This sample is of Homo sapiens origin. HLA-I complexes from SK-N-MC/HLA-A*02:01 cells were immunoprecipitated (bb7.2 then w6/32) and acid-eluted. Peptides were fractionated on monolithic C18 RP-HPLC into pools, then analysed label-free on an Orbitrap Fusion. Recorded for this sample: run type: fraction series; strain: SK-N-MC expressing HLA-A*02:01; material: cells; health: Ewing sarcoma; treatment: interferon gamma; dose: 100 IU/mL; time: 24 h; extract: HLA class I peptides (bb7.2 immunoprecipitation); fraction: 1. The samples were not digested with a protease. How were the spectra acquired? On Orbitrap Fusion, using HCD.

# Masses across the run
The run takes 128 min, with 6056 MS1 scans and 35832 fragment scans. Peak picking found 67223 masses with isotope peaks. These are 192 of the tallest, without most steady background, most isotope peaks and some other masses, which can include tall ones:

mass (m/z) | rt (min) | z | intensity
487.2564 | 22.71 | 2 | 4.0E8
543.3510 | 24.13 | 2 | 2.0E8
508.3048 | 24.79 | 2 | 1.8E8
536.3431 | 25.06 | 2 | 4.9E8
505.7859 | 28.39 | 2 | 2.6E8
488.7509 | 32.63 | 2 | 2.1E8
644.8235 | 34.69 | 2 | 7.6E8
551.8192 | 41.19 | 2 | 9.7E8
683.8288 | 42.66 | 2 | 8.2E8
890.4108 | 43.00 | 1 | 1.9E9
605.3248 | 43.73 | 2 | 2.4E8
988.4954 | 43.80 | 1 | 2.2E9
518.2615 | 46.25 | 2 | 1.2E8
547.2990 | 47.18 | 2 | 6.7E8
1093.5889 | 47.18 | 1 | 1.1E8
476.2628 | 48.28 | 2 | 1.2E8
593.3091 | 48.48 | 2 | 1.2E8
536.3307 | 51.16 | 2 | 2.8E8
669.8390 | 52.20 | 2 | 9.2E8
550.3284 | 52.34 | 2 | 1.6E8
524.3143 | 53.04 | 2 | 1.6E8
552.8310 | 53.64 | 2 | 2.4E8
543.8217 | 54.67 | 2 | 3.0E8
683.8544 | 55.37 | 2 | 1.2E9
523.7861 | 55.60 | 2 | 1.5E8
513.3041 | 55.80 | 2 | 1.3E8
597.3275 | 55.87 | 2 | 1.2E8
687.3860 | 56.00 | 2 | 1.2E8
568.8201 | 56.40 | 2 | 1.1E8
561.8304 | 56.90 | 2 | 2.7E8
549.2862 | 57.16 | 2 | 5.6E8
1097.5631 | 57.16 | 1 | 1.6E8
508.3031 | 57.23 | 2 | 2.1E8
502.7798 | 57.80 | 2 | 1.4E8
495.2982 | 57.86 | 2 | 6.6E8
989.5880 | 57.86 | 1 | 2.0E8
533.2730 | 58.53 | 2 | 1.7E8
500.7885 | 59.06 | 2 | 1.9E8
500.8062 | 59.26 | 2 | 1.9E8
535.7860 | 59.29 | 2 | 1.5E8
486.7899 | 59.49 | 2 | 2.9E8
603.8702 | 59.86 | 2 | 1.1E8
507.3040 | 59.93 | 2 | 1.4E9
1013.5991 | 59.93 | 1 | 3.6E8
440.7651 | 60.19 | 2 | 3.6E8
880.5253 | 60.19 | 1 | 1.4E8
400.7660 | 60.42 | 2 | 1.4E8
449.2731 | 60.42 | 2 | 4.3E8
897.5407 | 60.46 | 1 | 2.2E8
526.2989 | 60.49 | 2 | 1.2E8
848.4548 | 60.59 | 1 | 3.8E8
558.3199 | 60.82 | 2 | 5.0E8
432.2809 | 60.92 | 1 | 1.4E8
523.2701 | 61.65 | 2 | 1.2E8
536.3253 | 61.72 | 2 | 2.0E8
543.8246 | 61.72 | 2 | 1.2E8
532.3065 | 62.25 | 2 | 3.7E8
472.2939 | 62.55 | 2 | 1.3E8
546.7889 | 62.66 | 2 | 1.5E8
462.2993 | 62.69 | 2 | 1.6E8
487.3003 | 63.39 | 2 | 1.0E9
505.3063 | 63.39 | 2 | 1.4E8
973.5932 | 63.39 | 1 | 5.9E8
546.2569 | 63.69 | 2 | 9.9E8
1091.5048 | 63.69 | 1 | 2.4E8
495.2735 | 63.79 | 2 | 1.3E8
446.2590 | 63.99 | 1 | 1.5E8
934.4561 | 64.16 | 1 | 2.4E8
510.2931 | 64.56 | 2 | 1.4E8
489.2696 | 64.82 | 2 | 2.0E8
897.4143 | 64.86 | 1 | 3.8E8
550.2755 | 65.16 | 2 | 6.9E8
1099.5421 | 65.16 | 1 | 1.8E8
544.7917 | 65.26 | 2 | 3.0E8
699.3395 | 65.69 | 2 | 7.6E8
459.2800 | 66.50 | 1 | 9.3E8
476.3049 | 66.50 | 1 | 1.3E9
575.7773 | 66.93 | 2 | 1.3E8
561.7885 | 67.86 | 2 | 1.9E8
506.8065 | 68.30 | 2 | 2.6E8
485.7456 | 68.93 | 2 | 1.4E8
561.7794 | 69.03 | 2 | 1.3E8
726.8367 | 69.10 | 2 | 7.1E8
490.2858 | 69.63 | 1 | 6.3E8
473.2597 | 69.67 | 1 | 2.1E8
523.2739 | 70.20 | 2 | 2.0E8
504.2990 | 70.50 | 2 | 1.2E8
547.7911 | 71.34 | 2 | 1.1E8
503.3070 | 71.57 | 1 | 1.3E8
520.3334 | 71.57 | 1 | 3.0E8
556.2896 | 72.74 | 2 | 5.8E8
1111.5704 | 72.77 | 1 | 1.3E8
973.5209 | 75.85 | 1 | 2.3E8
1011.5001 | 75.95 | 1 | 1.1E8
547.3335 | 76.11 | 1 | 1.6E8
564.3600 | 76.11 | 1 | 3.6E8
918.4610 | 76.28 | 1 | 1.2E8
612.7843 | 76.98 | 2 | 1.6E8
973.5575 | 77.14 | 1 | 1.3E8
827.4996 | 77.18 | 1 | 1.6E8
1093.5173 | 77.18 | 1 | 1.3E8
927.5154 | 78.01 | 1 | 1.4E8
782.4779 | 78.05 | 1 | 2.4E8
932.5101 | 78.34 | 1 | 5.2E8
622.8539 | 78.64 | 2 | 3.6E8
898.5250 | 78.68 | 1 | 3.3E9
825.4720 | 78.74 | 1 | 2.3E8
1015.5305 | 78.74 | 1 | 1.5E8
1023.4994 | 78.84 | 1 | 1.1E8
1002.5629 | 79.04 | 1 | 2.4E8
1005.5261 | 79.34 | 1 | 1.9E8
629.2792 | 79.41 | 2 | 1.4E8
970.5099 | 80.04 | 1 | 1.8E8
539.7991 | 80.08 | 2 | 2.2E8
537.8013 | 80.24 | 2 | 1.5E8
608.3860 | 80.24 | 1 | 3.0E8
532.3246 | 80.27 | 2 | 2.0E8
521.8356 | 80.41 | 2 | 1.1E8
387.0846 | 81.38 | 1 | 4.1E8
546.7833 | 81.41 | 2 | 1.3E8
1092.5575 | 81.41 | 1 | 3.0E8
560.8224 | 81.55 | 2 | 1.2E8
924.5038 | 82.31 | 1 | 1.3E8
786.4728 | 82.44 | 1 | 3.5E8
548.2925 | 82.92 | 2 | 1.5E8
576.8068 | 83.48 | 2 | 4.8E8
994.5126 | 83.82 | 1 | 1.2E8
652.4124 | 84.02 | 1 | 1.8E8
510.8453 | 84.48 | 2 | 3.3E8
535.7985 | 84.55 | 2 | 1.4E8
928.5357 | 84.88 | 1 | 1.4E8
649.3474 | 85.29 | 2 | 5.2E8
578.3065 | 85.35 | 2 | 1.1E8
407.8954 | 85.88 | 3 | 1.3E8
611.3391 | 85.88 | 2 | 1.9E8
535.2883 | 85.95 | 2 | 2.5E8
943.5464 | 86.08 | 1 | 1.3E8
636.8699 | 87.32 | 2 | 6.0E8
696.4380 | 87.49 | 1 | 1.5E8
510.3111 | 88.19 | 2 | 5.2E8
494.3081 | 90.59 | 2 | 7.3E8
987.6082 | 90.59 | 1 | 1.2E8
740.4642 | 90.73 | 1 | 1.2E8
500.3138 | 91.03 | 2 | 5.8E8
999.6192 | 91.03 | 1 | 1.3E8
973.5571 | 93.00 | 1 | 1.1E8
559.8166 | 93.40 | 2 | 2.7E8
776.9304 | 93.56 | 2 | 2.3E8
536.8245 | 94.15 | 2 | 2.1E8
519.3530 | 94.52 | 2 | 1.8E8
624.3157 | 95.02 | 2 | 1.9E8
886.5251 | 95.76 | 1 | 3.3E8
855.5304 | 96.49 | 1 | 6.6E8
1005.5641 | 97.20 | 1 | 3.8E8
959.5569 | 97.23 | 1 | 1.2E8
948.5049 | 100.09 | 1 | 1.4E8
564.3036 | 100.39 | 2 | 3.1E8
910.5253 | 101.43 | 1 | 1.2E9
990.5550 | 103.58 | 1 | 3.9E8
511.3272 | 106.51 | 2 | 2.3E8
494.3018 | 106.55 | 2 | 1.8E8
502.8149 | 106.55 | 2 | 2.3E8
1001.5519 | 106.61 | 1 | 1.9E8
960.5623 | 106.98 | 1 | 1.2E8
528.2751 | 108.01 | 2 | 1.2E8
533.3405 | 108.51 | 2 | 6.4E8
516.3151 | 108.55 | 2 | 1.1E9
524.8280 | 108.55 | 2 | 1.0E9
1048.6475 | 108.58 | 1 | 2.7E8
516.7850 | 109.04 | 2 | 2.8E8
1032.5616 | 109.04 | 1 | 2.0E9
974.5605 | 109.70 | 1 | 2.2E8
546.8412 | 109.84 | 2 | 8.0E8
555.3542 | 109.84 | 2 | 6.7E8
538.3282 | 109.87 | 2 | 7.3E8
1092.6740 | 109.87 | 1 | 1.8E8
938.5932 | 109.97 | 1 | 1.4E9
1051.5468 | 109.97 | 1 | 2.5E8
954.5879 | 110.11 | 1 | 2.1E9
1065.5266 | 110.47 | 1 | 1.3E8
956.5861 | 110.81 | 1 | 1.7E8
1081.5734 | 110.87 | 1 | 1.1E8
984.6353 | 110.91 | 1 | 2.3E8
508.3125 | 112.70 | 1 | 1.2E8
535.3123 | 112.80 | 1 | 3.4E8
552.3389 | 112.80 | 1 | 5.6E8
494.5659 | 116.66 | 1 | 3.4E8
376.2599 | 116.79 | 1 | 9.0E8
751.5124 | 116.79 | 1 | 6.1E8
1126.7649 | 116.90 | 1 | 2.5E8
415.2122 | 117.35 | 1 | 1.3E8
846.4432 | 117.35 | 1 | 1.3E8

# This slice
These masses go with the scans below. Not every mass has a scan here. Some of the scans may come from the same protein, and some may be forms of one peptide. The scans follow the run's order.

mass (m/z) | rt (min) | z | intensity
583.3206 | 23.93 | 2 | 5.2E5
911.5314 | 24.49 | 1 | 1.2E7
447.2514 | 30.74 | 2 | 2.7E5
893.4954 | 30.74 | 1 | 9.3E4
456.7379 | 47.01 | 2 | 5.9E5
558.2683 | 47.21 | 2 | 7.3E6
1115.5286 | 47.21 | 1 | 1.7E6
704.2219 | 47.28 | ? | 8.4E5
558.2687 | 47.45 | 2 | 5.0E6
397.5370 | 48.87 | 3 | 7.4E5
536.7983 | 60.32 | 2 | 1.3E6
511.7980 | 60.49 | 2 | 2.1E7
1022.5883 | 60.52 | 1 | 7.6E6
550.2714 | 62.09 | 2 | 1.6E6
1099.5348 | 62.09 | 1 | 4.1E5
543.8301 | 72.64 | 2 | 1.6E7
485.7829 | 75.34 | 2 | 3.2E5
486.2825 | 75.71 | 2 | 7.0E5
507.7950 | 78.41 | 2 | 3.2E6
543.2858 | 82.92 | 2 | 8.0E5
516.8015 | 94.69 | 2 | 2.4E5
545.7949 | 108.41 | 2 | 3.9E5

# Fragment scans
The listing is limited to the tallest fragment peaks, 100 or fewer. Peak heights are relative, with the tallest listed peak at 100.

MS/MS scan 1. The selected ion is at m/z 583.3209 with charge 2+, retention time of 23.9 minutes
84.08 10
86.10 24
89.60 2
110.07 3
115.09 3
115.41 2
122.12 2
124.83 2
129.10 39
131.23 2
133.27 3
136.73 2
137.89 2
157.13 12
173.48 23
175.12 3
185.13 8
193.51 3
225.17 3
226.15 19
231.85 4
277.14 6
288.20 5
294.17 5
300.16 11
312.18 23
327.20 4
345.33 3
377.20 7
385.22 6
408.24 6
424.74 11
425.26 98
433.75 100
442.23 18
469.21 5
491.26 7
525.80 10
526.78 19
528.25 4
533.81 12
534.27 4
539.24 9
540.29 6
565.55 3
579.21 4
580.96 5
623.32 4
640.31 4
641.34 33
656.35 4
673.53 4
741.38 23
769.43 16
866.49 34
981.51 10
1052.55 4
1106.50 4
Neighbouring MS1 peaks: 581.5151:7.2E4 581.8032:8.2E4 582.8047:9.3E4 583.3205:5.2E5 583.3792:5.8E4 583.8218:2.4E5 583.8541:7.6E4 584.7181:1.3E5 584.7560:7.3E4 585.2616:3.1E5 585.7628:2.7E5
Peak assignments: immonium K-NH3 = 84.08, immonium L/I = 86.10, immonium H = 110.07, a2 = 157.13, b2 = 185.13, PK internal = 226.15, y2 = 288.20, HR internal = 294.17, b3 = 300.16, PKT internal = 327.20, y6^2+ = 385.22, y3-NH3 = 408.24, y7-H2O^2+ = 424.74, y3 = 425.26, y7^2+ = 433.75, DPKT internal = 442.23, y8^2+ = 491.26, y9^2+ = 526.78, y4 = 540.29, y5-H2O = 623.32, y5 = 641.34, b7 = 741.38, y6 = 769.43, y7 = 866.49, y8 = 981.51, y9 = 1052.55
Peptide call: IADPKTDHRL
Conf.: very strong
Also possible: nothing close

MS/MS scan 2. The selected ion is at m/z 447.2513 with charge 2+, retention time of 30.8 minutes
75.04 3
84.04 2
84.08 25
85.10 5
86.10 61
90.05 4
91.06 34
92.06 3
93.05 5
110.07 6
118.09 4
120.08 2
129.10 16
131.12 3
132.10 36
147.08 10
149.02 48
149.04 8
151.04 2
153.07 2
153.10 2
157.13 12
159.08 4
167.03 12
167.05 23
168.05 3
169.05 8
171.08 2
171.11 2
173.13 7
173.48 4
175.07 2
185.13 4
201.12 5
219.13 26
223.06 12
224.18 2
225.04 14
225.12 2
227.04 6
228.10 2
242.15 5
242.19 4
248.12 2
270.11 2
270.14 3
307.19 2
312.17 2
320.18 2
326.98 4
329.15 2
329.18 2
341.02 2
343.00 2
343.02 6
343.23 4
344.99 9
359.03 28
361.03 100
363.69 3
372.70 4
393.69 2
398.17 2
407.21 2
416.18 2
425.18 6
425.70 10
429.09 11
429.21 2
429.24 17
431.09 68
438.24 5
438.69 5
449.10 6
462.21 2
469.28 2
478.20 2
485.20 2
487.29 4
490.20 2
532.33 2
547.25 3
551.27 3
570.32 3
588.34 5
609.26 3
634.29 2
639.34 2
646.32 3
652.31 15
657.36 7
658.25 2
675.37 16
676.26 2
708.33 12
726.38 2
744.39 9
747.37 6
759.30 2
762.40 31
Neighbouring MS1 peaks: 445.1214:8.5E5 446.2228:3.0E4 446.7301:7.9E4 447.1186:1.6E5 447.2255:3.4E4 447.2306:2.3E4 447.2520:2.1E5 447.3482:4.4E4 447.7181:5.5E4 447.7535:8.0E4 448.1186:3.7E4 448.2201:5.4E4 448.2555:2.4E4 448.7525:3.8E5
Peak assignments: immonium K-NH3 = 84.08, immonium L/I = 86.10, y1 = 132.10, y2-H2O = 201.12, y2 = 219.13, b2-H2O = 224.18, b2 = 242.19, b7-H2O^2+ = 329.18, b3 = 343.23, b8-H2O^2+ = 372.70, y4 = 407.21, prec-H2O^2+ = 438.24, b5-H2O = 469.28, b5 = 487.29, y6 = 551.27, b6-H2O = 570.32, b6 = 588.34, b7-H2O = 657.36, b7 = 675.37, b8-H2O = 744.39, b8 = 762.40
Peptide call: KLTGSTSSL
Conf.: very strong
Also possible: nothing close

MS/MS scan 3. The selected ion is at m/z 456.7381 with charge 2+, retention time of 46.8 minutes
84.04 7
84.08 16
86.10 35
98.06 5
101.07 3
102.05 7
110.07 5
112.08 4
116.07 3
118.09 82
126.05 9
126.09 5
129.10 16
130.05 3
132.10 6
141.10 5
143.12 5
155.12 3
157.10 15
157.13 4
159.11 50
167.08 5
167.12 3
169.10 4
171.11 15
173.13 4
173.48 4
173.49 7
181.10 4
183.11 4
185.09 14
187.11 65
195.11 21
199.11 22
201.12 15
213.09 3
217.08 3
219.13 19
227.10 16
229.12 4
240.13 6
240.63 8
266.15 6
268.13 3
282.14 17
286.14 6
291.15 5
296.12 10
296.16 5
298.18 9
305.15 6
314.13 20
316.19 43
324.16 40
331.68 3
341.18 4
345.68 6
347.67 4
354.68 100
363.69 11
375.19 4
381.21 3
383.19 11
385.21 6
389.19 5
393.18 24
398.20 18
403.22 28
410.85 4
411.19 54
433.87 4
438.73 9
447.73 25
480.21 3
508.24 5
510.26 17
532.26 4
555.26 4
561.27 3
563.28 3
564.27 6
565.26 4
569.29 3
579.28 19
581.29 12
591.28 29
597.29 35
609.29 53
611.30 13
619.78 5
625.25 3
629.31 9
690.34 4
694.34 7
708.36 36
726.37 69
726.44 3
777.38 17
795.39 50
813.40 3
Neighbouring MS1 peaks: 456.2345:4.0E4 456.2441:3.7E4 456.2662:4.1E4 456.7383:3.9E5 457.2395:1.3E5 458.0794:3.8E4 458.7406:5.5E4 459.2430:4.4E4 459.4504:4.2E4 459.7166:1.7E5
Peak assignments: immonium E-H2O = 84.04, immonium E = 102.05, y1 = 118.09, SP-CO internal = 157.10, a2 = 159.11, SP-H2O internal = 167.08, PP-CO internal = 167.12, b2-H2O = 169.10, PT-CO internal = 171.11, PT-H2O internal = 181.10, SP internal = 185.09, b2 = 187.11, PP internal = 195.11, PT internal = 199.11, y2-H2O = 201.12, ES internal = 217.08, y2 = 219.13, PE internal = 227.10, b3-H2O = 266.15, SPT-H2O internal = 268.13, SPP internal = 282.14, SPT internal = 286.14, PES-H2O internal = 296.12, y3-H2O = 298.18, PES internal = 314.13, y3 = 316.19, PPE internal = 324.16, b4 = 381.21, y4-H2O = 385.21, y4 = 403.22, SPPE internal = 411.19, prec-H2O^2+ = 447.73, PPESP internal = 508.24, b5 = 510.26, y5 = 532.26, a6 = 569.29, b6-H2O = 579.28, b6 = 597.29, PPESPT internal = 609.29, y6-H2O = 611.30, y6 = 629.31, b7 = 694.34, y7-H2O = 708.36, y7 = 726.37, b8-H2O = 777.38, b8 = 795.39, y8 = 813.40
Peptide call: VSPPESPTV
Conf.: very strong
Also possible: nothing close

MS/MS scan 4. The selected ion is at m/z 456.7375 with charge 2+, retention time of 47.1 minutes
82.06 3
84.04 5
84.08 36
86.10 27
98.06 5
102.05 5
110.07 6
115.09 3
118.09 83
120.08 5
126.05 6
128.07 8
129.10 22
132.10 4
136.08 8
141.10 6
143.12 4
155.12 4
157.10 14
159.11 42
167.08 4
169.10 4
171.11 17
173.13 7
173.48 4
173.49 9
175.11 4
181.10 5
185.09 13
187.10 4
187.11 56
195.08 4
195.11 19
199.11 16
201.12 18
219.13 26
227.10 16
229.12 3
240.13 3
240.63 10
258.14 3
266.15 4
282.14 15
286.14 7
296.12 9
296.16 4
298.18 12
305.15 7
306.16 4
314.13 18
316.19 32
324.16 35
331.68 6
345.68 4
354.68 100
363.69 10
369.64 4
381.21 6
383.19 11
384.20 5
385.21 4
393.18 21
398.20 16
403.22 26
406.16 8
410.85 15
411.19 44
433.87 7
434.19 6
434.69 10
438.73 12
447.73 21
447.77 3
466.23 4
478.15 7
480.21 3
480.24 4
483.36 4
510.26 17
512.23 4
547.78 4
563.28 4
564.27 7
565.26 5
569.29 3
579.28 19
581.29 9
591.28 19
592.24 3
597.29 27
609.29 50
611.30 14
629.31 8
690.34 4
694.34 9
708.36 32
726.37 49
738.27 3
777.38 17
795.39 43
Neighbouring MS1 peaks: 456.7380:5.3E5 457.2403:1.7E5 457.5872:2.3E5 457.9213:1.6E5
The same precursor as scan 3 and at about the same time. The peaks in common include that scan's b7, b8, y1, y2, y3, y4, y6 and y7.
Peak assignments: immonium E-H2O = 84.04, immonium E = 102.05, y1 = 118.09, SP-CO internal = 157.10, a2 = 159.11, SP-H2O internal = 167.08, b2-H2O = 169.10, PT-CO internal = 171.11, PT-H2O internal = 181.10, SP internal = 185.09, b2 = 187.11, PP internal = 195.11, PT internal = 199.11, y2-H2O = 201.12, y2 = 219.13, PE internal = 227.10, b3-H2O = 266.15, SPP internal = 282.14, SPT internal = 286.14, PES-H2O internal = 296.12, y3-H2O = 298.18, PES internal = 314.13, y3 = 316.19, PPE internal = 324.16, b4 = 381.21, y4-H2O = 385.21, y4 = 403.22, SPPE internal = 411.19, prec-H2O^2+ = 447.73, b5 = 510.26, PESPT internal = 512.23, a6 = 569.29, b6-H2O = 579.28, b6 = 597.29, PPESPT internal = 609.29, y6-H2O = 611.30, y6 = 629.31, b7 = 694.34, y7-H2O = 708.36, y7 = 726.37, b8-H2O = 777.38, b8 = 795.39
Peptide call: VSPPESPTV
Conf.: very strong
Also possible: nothing close

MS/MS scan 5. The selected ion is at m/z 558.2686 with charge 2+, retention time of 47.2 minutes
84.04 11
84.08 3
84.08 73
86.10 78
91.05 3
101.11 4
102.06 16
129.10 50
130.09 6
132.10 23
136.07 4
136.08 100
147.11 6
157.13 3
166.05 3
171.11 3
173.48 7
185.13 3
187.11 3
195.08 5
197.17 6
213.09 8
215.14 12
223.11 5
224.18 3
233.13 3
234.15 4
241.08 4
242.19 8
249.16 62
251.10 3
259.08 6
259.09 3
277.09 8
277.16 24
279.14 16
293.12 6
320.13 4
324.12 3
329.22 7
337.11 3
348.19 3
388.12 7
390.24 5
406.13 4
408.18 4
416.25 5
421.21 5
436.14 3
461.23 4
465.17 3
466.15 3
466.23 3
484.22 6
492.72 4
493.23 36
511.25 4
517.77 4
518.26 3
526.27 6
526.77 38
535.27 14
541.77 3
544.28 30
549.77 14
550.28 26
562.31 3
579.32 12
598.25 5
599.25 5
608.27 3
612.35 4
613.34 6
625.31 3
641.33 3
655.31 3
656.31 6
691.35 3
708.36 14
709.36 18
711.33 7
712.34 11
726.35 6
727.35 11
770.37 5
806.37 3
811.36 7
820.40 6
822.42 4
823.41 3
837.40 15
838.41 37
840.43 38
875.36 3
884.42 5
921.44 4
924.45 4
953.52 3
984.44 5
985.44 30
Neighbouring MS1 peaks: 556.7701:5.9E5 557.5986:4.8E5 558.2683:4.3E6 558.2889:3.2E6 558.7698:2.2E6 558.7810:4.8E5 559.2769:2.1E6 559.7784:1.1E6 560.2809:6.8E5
Peak assignments: immonium E-H2O = 84.04, immonium K-NH3 = 84.08, immonium L/I = 86.10, a1 = 101.11, immonium E = 102.06, y1 = 132.10, immonium Y = 136.08, y2-CH4SO = 215.14, b2-H2O = 224.18, b2 = 242.19, y2 = 279.14, b3 = 329.22, EEM(ox)-H2O internal = 388.12, EEM(ox) internal = 406.13, y3 = 408.18, b4 = 416.25, b8^2+ = 492.72, prec-CH4SO^2+ = 526.27, b5 = 579.32, b6 = 708.36, b7 = 837.40, b8 = 984.44
Peptide call: KLSSYEEM(ox)L
Conf.: very strong
Also possible: nothing close

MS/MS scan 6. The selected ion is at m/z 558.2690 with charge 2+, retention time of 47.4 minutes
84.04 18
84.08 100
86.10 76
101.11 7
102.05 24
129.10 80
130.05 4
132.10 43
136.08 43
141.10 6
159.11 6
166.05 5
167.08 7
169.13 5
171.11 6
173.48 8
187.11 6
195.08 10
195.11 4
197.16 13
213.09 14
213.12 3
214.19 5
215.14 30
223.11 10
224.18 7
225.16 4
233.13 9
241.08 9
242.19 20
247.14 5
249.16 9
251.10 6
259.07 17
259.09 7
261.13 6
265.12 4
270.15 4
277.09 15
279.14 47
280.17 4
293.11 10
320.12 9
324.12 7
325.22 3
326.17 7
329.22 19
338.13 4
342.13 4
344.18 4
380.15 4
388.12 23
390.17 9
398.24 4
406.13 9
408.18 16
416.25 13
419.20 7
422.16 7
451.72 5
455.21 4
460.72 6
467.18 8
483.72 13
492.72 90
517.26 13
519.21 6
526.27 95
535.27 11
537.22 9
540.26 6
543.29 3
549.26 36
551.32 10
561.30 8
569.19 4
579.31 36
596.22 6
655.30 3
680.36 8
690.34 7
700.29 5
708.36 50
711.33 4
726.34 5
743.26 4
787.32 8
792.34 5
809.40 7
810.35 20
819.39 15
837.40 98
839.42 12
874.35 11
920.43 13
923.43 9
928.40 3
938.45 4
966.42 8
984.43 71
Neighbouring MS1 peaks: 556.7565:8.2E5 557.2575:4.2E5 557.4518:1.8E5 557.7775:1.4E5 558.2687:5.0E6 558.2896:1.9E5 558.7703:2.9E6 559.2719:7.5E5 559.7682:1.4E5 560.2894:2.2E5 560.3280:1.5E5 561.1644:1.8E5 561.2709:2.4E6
The same precursor as scan 5 and at about the same time. Recurring here: that scan's b5, b6, b7, b8, b8^2+, y1, y2 and y3.
Peak assignments: immonium E-H2O = 84.04, immonium K-NH3 = 84.08, immonium L/I = 86.10, a1 = 101.11, immonium E = 102.05, y1 = 132.10, immonium Y = 136.08, a2 = 214.19, y2-CH4SO = 215.14, SY-CO internal = 223.11, b2-H2O = 224.18, b2-NH3 = 225.16, EE-H2O internal = 241.08, b2 = 242.19, SY internal = 251.10, EM(ox)-H2O internal = 259.07, EE internal = 259.09, y2-H2O = 261.13, YE-CO internal = 265.12, EM(ox) internal = 277.09, y2 = 279.14, YE internal = 293.11, SSY-H2O internal = 320.12, b3 = 329.22, SSY internal = 338.13, y3-CH4SO = 344.18, SYE internal = 380.15, EEM(ox)-H2O internal = 388.12, y3-H2O = 390.17, b4-H2O = 398.24, EEM(ox) internal = 406.13, y3 = 408.18, b4 = 416.25, b7^2+ = 419.20, YEE internal = 422.16, SSYE internal = 467.18, b8-H2O^2+ = 483.72, b8^2+ = 492.72, y4-H2O = 519.21, prec-CH4SO^2+ = 526.27, y4 = 537.22, prec-H2O^2+ = 549.26, a5 = 551.32, b5-H2O = 561.30, YEEM(ox) internal = 569.19, b5 = 579.31, a6 = 680.36, b6-H2O = 690.34, y5 = 700.29, b6 = 708.36, y6 = 787.32, a7 = 809.40, y7-CH4SO = 810.35, b7-H2O = 819.39, b7 = 837.40, y7 = 874.35, b8-CH4SO = 920.43, y8-CH4SO = 923.43, b8-H2O = 966.42, b8 = 984.43
Peptide call: KLSSYEEM(ox)L
Conf.: very strong
Also possible: nothing close

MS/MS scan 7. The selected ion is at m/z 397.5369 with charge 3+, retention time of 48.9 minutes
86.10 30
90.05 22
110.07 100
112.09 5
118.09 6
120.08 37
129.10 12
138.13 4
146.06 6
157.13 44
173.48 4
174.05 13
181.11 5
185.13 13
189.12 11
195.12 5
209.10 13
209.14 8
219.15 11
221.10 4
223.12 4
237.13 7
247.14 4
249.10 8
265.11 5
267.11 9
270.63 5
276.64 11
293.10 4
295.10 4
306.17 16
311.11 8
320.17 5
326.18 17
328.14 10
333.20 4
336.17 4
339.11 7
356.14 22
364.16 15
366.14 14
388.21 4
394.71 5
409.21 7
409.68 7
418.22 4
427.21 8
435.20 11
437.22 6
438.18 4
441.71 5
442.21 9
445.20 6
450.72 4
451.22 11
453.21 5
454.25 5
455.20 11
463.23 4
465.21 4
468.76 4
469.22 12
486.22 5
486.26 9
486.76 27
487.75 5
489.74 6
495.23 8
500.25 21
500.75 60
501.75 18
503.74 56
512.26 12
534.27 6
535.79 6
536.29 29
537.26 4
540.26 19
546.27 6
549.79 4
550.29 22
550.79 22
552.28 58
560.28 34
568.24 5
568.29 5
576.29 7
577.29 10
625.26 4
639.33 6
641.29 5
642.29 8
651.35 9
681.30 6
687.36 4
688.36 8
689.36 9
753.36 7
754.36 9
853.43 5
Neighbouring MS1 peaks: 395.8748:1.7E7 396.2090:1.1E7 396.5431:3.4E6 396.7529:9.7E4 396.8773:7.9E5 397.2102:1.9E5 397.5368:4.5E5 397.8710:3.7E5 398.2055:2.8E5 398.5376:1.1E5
Peak assignments: none made
Peptide call: unknown

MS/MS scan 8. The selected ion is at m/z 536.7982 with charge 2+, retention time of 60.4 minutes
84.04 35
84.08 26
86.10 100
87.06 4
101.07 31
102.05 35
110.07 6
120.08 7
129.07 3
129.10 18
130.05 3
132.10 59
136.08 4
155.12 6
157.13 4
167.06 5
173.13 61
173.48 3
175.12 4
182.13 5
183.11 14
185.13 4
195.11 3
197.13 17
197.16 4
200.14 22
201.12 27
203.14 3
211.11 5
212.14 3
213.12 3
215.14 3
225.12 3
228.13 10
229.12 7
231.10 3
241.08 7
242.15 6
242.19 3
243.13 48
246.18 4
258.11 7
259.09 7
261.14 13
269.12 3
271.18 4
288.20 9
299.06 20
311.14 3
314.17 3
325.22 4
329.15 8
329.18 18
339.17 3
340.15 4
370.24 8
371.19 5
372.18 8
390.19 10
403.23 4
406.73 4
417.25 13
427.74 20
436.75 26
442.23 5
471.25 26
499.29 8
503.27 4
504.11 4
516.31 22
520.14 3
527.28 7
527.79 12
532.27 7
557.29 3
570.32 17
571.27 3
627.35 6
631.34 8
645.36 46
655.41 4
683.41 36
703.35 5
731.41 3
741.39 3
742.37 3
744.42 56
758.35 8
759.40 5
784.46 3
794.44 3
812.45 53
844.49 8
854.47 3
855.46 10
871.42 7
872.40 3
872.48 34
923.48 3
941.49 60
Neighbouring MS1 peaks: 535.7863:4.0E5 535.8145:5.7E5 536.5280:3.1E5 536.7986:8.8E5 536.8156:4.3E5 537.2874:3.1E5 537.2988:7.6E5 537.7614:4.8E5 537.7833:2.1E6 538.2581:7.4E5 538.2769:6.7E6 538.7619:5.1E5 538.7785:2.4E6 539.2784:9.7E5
Peak assignments: immonium E-H2O = 84.04, immonium K-NH3 = 84.08, immonium L/I = 86.10, immonium Q = 101.07, immonium E = 102.05, y1 = 132.10, b2 = 242.19, y2-H2O = 243.13, y2 = 261.14, QEA-H2O internal = 311.14, EAL internal = 314.17, QEA internal = 329.15, b3 = 370.24, IQE internal = 371.19, y3-H2O = 372.18, y3 = 390.19, b7^2+ = 406.73, IQEA internal = 442.23, b8^2+ = 471.25, b4 = 499.29, y4 = 503.27, prec-H2O^2+ = 527.79, b5 = 570.32, a6 = 655.41, b6 = 683.41, y6 = 703.35, a7 = 784.46, b7-H2O = 794.44, b7 = 812.45, b8-H2O = 923.48, b8 = 941.49
Peptide call: KIQEALEEL
Conf.: very strong
Also possible: nothing close
Probably mixed in: SLQVEVERL (2+), giving b2 = 201.12, y2 = 288.20, b3 = 329.18, y3 = 417.25, y4 = 516.31, b5 = 557.29, y5 = 645.36, y6 = 744.42, y7 = 872.48

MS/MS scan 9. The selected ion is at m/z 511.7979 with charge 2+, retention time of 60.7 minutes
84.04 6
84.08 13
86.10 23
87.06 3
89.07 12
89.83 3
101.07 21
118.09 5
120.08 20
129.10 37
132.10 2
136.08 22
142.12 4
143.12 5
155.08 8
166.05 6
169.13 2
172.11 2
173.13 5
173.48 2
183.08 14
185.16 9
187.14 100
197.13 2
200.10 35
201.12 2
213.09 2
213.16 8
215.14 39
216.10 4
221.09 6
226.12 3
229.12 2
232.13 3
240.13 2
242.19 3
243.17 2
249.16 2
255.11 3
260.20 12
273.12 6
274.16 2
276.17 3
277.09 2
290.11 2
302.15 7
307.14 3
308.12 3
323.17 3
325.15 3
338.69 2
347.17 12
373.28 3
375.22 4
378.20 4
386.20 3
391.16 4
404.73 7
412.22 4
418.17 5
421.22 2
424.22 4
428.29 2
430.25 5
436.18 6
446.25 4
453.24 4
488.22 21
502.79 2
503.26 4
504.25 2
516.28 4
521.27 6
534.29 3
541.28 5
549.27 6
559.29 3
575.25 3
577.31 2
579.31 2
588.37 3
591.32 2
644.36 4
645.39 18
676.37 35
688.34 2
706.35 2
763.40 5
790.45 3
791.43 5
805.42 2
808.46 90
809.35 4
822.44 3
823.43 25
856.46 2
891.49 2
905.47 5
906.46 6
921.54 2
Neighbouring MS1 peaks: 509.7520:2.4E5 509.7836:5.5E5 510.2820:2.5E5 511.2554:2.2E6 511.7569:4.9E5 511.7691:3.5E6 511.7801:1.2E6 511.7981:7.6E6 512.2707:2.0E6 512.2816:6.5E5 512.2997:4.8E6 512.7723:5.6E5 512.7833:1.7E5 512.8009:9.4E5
Peak assignments: immonium Q-NH3 = 84.04, immonium K-NH3 = 84.08, immonium L/I = 86.10, immonium Q = 101.07, y1 = 132.10, immonium Y = 136.08, a2 = 187.14, b2-H2O = 197.13, b2 = 215.14, SQ internal = 216.10, YG internal = 221.09, y2-H2O = 242.19, y2-NH3 = 243.17, GSQ-H2O internal = 255.11, y2 = 260.20, GSQ internal = 273.12, YGS-H2O internal = 290.11, YGS internal = 308.12, y3 = 373.28, b3 = 378.20, GSQI internal = 386.20, y7^2+ = 404.73, YGSQ internal = 436.18, b8^2+ = 446.25, prec-H2O^2+ = 502.79, b5-H2O = 504.25, y5 = 588.37, y6 = 645.39, b7 = 763.40, y7-H2O = 790.45, y7-NH3 = 791.43, y7 = 808.46, b8 = 891.49, y8 = 921.54
Peptide call: TLYGSQIKL
Conf.: very strong
Also possible: nothing close
Probably mixed in: VLFSSPPQM(ox) (2+), giving y1 = 166.05, b2 = 213.16, y3 = 391.16, y4 = 488.22, b5 = 534.29, y5 = 575.25, y7 = 809.35, b8 = 856.46

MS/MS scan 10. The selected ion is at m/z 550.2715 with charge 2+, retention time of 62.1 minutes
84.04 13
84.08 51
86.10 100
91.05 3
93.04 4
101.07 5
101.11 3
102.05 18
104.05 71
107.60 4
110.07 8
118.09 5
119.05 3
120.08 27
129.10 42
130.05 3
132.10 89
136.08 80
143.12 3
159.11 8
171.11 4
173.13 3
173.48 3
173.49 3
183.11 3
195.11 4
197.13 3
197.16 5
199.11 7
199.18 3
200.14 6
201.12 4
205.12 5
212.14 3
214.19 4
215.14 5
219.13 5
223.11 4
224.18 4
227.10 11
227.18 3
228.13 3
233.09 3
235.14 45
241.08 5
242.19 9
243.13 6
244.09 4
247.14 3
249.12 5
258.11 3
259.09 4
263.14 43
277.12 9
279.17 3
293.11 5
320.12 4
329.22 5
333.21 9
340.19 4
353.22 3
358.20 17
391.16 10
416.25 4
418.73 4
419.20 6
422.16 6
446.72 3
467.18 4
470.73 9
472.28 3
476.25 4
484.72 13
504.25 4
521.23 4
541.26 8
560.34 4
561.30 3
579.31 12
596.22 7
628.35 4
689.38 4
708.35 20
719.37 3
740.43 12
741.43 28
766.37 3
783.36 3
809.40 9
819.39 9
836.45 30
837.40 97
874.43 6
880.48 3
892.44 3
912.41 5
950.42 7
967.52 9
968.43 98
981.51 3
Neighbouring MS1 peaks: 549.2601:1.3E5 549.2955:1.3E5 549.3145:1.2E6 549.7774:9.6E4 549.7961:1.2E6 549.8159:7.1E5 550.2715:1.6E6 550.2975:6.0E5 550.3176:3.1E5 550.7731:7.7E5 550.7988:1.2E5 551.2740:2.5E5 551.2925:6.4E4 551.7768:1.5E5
Compared with scan 5, the neutral mass is about 15.99 Da lighter. Recurring here: that scan's b2, b3, b4, b5, b6, b7 and y1. Shifted by that mass, divided by the ion's charge: scan 5's b8 to 968.43, b8^2+ to 484.72, y2 to 263.14.
Peak assignments: immonium E-H2O = 84.04, immonium K-NH3 = 84.08, immonium L/I = 86.10, a1 = 101.11, immonium E = 102.05, immonium M = 104.05, y1 = 132.10, immonium Y = 136.08, LS-CO internal = 173.13, LS-H2O internal = 183.11, LS internal = 201.12, a2 = 214.19, b2-H2O = 224.18, EE-H2O internal = 241.08, b2 = 242.19, EE internal = 259.09, y2 = 263.14, YE internal = 293.11, b3 = 329.22, b4 = 416.25, b7^2+ = 419.20, YEE internal = 422.16, SSYE internal = 467.18, b8^2+ = 484.72, y4 = 521.23, prec-H2O^2+ = 541.26, b5-H2O = 561.30, b5 = 579.31, b6 = 708.35, a7 = 809.40, b7-H2O = 819.39, b7 = 837.40, b8-H2O = 950.42, b8 = 968.43
Peptide call: KLSSYEEML
Conf.: very strong
Also possible: nothing close
Probably mixed in: YVFENIKSV (2+), giving y1 = 118.09, y2 = 205.12, y3 = 333.21, y5 = 560.34, y6 = 689.38, b6 = 766.37, y7 = 836.45

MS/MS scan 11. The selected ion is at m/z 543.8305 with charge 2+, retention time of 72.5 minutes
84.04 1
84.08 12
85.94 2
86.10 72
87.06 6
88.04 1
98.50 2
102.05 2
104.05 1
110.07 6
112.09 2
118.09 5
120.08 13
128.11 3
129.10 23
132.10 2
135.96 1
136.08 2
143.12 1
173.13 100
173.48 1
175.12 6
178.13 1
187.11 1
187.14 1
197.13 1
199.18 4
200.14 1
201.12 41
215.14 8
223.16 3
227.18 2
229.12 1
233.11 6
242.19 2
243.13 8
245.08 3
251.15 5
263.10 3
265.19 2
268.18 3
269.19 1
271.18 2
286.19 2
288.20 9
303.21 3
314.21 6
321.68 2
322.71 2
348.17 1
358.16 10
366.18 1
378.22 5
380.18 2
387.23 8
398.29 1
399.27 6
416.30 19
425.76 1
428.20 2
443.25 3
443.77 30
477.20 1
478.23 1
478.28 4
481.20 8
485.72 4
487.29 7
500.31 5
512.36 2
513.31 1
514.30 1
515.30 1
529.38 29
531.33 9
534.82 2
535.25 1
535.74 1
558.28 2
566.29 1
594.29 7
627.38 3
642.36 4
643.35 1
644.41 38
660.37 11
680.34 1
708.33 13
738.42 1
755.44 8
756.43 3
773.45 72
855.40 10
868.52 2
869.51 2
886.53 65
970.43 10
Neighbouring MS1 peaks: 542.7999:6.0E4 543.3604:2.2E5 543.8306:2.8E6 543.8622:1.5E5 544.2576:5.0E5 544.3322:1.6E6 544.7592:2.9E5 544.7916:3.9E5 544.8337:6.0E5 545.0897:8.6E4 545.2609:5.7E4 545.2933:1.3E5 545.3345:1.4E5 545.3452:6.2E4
Peak assignments: immonium E-H2O = 84.04, immonium K-NH3 = 84.08, immonium L/I = 86.10, immonium D = 88.04, immonium E = 102.05, immonium R-NH3 = 112.09, y1 = 132.10, a2 = 173.13, LL-CO internal = 199.18, b2 = 201.12, LE-CO internal = 215.14, LL internal = 227.18, DI internal = 229.12, IK internal = 242.19, LE internal = 243.13, ED internal = 245.08, y4^2+ = 265.19, y2-NH3 = 271.18, y2 = 288.20, b3 = 314.21, y5^2+ = 322.71, LED internal = 358.16, y6-H2O^2+ = 378.22, y6^2+ = 387.23, y3-H2O = 398.29, y3-NH3 = 399.27, y3 = 416.30, b4 = 443.25, y7^2+ = 443.77, b8^2+ = 478.28, y8^2+ = 500.31, y4-NH3 = 512.36, DIKR internal = 513.31, y4 = 529.38, prec-H2O^2+ = 534.82, b5 = 558.28, y5-NH3 = 627.38, y5 = 644.41, y6-H2O = 755.44, y6-NH3 = 756.43, y6 = 773.45, y7-H2O = 868.52, y7-NH3 = 869.51, y7 = 886.53
Peptide call: SLLEDIKRL
Conf.: very strong
Also possible: nothing close
Probably mixed in: HLDDINFDV (2+), giving y1 = 118.09, y2 = 233.11, b2 = 251.15, b3 = 366.18, y3 = 380.18, b4 = 481.20, b5 = 594.29, b6 = 708.33, b7 = 855.40, b8 = 970.43

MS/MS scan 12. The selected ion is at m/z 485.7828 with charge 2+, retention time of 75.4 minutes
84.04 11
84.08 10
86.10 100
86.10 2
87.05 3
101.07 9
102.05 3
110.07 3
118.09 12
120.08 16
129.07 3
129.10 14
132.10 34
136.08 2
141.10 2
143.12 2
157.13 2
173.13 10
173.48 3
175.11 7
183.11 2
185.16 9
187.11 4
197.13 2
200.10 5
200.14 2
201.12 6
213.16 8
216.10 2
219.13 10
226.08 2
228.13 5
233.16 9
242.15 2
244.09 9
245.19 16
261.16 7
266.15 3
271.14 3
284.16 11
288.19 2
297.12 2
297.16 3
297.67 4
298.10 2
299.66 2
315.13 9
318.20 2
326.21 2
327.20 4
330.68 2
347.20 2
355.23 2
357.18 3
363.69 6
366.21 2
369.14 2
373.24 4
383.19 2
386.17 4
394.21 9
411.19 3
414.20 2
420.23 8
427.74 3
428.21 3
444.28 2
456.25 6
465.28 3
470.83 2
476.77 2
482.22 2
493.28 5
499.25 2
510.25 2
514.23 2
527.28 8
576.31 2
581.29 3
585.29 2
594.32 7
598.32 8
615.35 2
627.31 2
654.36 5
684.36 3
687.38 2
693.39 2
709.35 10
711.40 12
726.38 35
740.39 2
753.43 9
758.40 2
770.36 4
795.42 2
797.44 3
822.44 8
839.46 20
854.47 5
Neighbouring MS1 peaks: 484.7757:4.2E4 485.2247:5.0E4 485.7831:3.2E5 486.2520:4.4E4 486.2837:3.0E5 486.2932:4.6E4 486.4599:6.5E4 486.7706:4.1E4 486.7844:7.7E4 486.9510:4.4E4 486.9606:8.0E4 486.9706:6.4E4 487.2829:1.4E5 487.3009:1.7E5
Peak assignments: immonium E-H2O = 84.04, immonium L/I = 86.10, immonium N = 87.05, immonium Q = 101.07, immonium E = 102.05, y1 = 132.10, a2 = 185.16, AQ internal = 200.10, LN-CO internal = 200.14, b2 = 213.16, NE-CO internal = 216.10, NE-H2O internal = 226.08, LN internal = 228.13, QI internal = 242.15, NE internal = 244.09, y2 = 245.19, AAQ internal = 271.14, NEA-H2O internal = 297.12, NEA internal = 315.13, b3 = 327.20, y3-H2O = 355.23, LNE internal = 357.18, y3 = 373.24, NEAA internal = 386.17, LNEA internal = 428.21, y4 = 444.28, b4 = 456.25, prec-H2O^2+ = 476.77, b5-NH3 = 510.25, b5 = 527.28, b6-NH3 = 581.29, b6 = 598.32, b7-NH3 = 709.35, b7 = 726.38, y7-H2O = 740.39, y7 = 758.40, b8-NH3 = 822.44, b8 = 839.46
Peptide call: VLNEAAQIL
Conf.: very strong
Also possible: nothing close
Probably mixed in: FLPPAQVTV (2+), giving y1 = 118.09, y2 = 219.13, b2 = 261.16, y3 = 318.20, b6 = 654.36, y7 = 711.40, b7 = 753.43, b8 = 854.47

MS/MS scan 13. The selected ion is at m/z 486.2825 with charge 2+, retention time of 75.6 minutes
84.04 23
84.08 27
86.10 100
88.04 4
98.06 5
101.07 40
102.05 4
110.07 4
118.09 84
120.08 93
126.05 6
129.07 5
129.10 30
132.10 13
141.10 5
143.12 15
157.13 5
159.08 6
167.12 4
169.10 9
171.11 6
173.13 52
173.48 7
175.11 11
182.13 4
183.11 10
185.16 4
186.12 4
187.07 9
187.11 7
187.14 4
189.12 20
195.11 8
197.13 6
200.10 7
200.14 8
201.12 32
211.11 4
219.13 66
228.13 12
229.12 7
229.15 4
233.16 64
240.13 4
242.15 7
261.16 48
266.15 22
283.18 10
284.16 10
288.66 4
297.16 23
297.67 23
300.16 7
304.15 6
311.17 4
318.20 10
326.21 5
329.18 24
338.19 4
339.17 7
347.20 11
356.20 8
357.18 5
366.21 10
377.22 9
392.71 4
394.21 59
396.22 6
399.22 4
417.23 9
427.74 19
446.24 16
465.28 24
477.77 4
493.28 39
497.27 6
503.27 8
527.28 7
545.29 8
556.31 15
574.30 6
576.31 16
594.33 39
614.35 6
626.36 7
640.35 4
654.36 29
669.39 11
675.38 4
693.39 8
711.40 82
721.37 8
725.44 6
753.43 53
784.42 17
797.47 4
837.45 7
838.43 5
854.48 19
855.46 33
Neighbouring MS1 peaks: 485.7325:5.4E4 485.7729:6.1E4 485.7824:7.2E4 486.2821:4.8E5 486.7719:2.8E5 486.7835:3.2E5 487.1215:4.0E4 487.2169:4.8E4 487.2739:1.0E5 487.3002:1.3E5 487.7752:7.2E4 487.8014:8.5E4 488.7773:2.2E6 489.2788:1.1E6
Peak assignments: immonium Q-NH3 = 84.04, immonium L/I = 86.10, immonium Q = 101.07, y1 = 118.09, immonium F = 120.08, PA-CO internal = 141.10, PP-CO internal = 167.12, PA internal = 169.10, PP internal = 195.11, AQ internal = 200.10, QV-CO internal = 200.14, y2-H2O = 201.12, y2 = 219.13, QV internal = 228.13, a2 = 233.16, b2 = 261.16, PPA internal = 266.15, PAQ internal = 297.16, y3 = 318.20, PPAQ internal = 394.21, PAQV internal = 396.22, prec-NH3^2+ = 477.77, PPAQV internal = 493.28, PAQVT internal = 497.27, PPAQVT internal = 594.33, y6 = 614.35, a6 = 626.36, b6 = 654.36, y7-H2O = 693.39, y7 = 711.40, a7 = 725.44, b7 = 753.43, b8-NH3 = 837.45, b8 = 854.48
Peptide call: FLPPAQVTV
Conf.: very strong
Also possible: nothing close
Probably mixed in: SLQVQLDAV (2+), giving y2 = 189.12, y3 = 304.15, b3 = 329.18, y4 = 417.23, y5 = 545.29, b5 = 556.31, b6 = 669.39, b7 = 784.42, b8 = 855.46

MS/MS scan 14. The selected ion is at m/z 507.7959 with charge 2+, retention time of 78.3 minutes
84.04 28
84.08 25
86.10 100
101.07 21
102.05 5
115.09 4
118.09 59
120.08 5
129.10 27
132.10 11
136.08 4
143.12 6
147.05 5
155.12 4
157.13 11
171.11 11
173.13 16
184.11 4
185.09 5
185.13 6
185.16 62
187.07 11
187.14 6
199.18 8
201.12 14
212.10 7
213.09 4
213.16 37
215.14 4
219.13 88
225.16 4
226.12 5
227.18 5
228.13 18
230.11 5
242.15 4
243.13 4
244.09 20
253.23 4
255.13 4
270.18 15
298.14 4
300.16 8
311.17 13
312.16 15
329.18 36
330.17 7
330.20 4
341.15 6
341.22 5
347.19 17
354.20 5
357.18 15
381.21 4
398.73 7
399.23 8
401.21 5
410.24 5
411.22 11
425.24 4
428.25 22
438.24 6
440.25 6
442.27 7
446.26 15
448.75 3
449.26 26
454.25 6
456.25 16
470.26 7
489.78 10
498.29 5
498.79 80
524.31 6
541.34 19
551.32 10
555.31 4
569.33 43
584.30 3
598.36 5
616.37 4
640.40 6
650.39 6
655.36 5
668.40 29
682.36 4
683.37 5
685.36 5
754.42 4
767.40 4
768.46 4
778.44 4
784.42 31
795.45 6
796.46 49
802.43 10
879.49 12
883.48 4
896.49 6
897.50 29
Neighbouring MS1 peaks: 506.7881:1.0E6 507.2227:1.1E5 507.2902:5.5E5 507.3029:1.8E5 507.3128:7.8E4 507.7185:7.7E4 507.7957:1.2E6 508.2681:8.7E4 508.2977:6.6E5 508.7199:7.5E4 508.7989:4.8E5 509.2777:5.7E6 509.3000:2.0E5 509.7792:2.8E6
Peak assignments: immonium E-H2O = 84.04, immonium L/I = 86.10, immonium Q = 101.07, immonium E = 102.05, y1 = 118.09, LG-CO internal = 143.12, LG internal = 171.11, a2 = 185.16, GE internal = 187.07, y2-H2O = 201.12, QT-H2O internal = 212.10, b2 = 213.16, y2 = 219.13, VQ internal = 228.13, QT internal = 230.11, GEG internal = 244.09, b3 = 270.18, LGE internal = 300.16, y3-H2O = 329.18, y3-NH3 = 330.17, LVQ internal = 341.22, y3 = 347.19, LGEG internal = 357.18, b4-H2O = 381.21, b4 = 399.23, y4-H2O = 428.25, b5-H2O = 438.24, LVQT internal = 442.27, y4 = 446.26, b5 = 456.25, prec-H2O^2+ = 498.79, y5-H2O = 541.34, b6-H2O = 551.32, b6 = 569.33, y6-H2O = 598.36, y6 = 616.37, a7 = 640.40, b7-H2O = 650.39, b7 = 668.40, a8 = 768.46, b8-H2O = 778.44, y8-H2O = 784.42, b8 = 796.46, y8 = 802.43, b9-H2O = 879.49, b9 = 897.50
Peptide call: VLGEGLVQTV
Conf.: very strong
Also possible: nothing close

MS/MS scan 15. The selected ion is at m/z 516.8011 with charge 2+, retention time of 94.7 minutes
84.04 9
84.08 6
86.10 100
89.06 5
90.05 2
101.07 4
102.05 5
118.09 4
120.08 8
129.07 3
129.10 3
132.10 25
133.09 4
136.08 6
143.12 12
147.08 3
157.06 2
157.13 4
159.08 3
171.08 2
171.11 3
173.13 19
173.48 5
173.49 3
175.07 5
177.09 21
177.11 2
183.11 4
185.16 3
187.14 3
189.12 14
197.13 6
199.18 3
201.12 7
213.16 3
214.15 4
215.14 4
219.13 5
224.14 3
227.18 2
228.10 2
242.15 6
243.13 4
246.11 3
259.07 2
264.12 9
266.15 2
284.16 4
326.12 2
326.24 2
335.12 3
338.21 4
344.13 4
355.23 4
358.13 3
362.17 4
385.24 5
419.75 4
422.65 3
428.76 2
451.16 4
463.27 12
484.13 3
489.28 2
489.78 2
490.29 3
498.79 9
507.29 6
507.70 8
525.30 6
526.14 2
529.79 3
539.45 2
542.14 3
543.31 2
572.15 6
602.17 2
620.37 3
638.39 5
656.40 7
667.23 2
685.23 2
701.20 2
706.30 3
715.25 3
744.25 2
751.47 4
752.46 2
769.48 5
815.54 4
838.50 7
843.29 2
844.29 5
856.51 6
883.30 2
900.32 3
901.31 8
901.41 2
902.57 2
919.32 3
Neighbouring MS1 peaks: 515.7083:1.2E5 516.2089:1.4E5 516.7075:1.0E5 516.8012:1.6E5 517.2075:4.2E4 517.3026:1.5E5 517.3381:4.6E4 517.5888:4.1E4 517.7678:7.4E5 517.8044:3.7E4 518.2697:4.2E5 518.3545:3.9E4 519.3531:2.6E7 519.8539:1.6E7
Peak assignments: immonium Q-NH3 = 84.04, immonium L/I = 86.10, y1 = 90.05, a1 = 101.07, y2-H2O = 159.08, y2 = 177.09, a2 = 214.15, b2-H2O = 224.14, b2 = 242.15, y3-H2O = 246.11, y3 = 264.12, b3-NH3 = 338.21, b3 = 355.23, y5 = 490.29, b5-H2O = 525.30, b5 = 543.31, b6-H2O = 638.39, b6 = 656.40, b7-H2O = 751.47, b7 = 769.48, b8-H2O = 838.50, b8 = 856.51
Peptide call: QLLSTILSSA
Conf.: very strong
Also possible: nothing close

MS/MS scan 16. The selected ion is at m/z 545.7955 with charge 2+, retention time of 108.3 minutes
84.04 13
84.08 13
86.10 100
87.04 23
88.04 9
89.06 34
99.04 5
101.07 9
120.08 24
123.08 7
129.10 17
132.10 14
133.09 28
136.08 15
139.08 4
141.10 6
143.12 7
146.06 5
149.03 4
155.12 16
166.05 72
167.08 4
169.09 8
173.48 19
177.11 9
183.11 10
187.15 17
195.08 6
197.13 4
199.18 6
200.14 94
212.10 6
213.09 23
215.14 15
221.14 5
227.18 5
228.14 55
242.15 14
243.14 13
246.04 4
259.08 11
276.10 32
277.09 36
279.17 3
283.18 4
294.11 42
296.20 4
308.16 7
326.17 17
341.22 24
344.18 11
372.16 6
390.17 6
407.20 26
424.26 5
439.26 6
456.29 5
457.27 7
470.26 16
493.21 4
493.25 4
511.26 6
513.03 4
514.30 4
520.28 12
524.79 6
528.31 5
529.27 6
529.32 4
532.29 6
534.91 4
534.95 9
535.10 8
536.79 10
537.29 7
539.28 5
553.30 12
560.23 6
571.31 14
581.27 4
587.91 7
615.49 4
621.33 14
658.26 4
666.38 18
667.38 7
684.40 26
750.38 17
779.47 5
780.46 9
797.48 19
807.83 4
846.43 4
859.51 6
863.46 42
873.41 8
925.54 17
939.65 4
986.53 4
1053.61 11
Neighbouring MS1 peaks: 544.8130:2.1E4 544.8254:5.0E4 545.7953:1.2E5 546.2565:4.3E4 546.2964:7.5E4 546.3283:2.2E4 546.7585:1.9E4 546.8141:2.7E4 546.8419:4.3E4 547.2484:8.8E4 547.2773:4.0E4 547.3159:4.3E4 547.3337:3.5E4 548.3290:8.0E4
Peak assignments: immonium E-H2O = 84.04, immonium L/I = 86.10, immonium Q = 101.07, y1 = 166.05, TL-CO internal = 187.15, TL-H2O internal = 197.13, IL-CO internal = 199.18, a2 = 200.14, TL internal = 215.14, IL internal = 227.18, b2 = 228.14, LQ internal = 242.15, LE internal = 243.14, y2-H2O = 276.10, y2-NH3 = 277.09, y2 = 294.11, LET-H2O internal = 326.17, b3 = 341.22, LET internal = 344.18, y3-NH3 = 390.17, y3 = 407.20, y4-CH4SO = 456.29, ILET internal = 457.27, b4 = 470.26, y4 = 520.28, prec-H2O^2+ = 536.79, prec-NH3^2+ = 537.29, b5-H2O = 553.30, b5 = 571.31, y5 = 621.33, b6-H2O = 666.38, b6 = 684.40, y6 = 750.38, b7-H2O = 779.47, b7-NH3 = 780.46, b7 = 797.48, y7-NH3 = 846.43, y7 = 863.46, b8 = 925.54
Peptide call: NILETLLQM(ox)
Conf.: very strong
Also possible: nothing close

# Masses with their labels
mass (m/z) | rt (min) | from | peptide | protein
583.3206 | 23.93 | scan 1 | IADPKTDHRL | RTRAF
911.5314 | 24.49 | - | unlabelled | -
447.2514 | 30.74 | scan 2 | KLTGSTSSL | EXOC1
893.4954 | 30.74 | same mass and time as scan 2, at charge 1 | KLTGSTSSL | EXOC1
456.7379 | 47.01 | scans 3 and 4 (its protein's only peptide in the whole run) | VSPPESPTV | BCL2L13 (rests on one peptide)
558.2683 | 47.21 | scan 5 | KLSSYEEM(ox)L | EXOC1
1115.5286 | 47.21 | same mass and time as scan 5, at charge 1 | KLSSYEEM(ox)L | EXOC1
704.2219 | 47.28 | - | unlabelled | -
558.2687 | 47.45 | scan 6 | KLSSYEEM(ox)L | EXOC1
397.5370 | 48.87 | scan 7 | unlabelled | -
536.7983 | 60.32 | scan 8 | KIQEALEEL | ERCC6L
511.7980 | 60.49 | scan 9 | TLYGSQIKL | XPO6
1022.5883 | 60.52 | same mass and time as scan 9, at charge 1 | TLYGSQIKL | XPO6
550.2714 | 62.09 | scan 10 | KLSSYEEML | EXOC1
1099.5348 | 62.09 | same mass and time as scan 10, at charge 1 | KLSSYEEML | EXOC1
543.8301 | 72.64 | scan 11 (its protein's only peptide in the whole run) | SLLEDIKRL | CEP162 (rests on one peptide)
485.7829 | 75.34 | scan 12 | VLNEAAQIL | RTRAF
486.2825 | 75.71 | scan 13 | FLPPAQVTV | NOL6
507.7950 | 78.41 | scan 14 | VLGEGLVQTV | NOL6
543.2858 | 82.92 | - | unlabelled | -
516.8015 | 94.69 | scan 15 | QLLSTILSSA | NOL6
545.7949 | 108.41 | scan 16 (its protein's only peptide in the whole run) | NILETLLQM(ox) | MRPS35 (rests on one peptide)

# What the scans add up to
- Scans 1 and 12: 2 peptides of RNA transcription, translation and transport factor protein (RTRAF, Q9Y224). These scans cover residues 196-204 and 230-239 of its 244 residues.
- Scans 2, 5, 6 and 10: 2 peptides of Exocyst complex component 1 (EXOC1, Q9NV70). These scans cover residues 234-242 and 466-474 of its 894 residues.
- Scans 13, 14 and 15: 3 peptides of Nucleolar protein 6 (NOL6, Q9H6R4). These scans cover residues 154-162, 312-321 and 1128-1137 of its 1146 residues.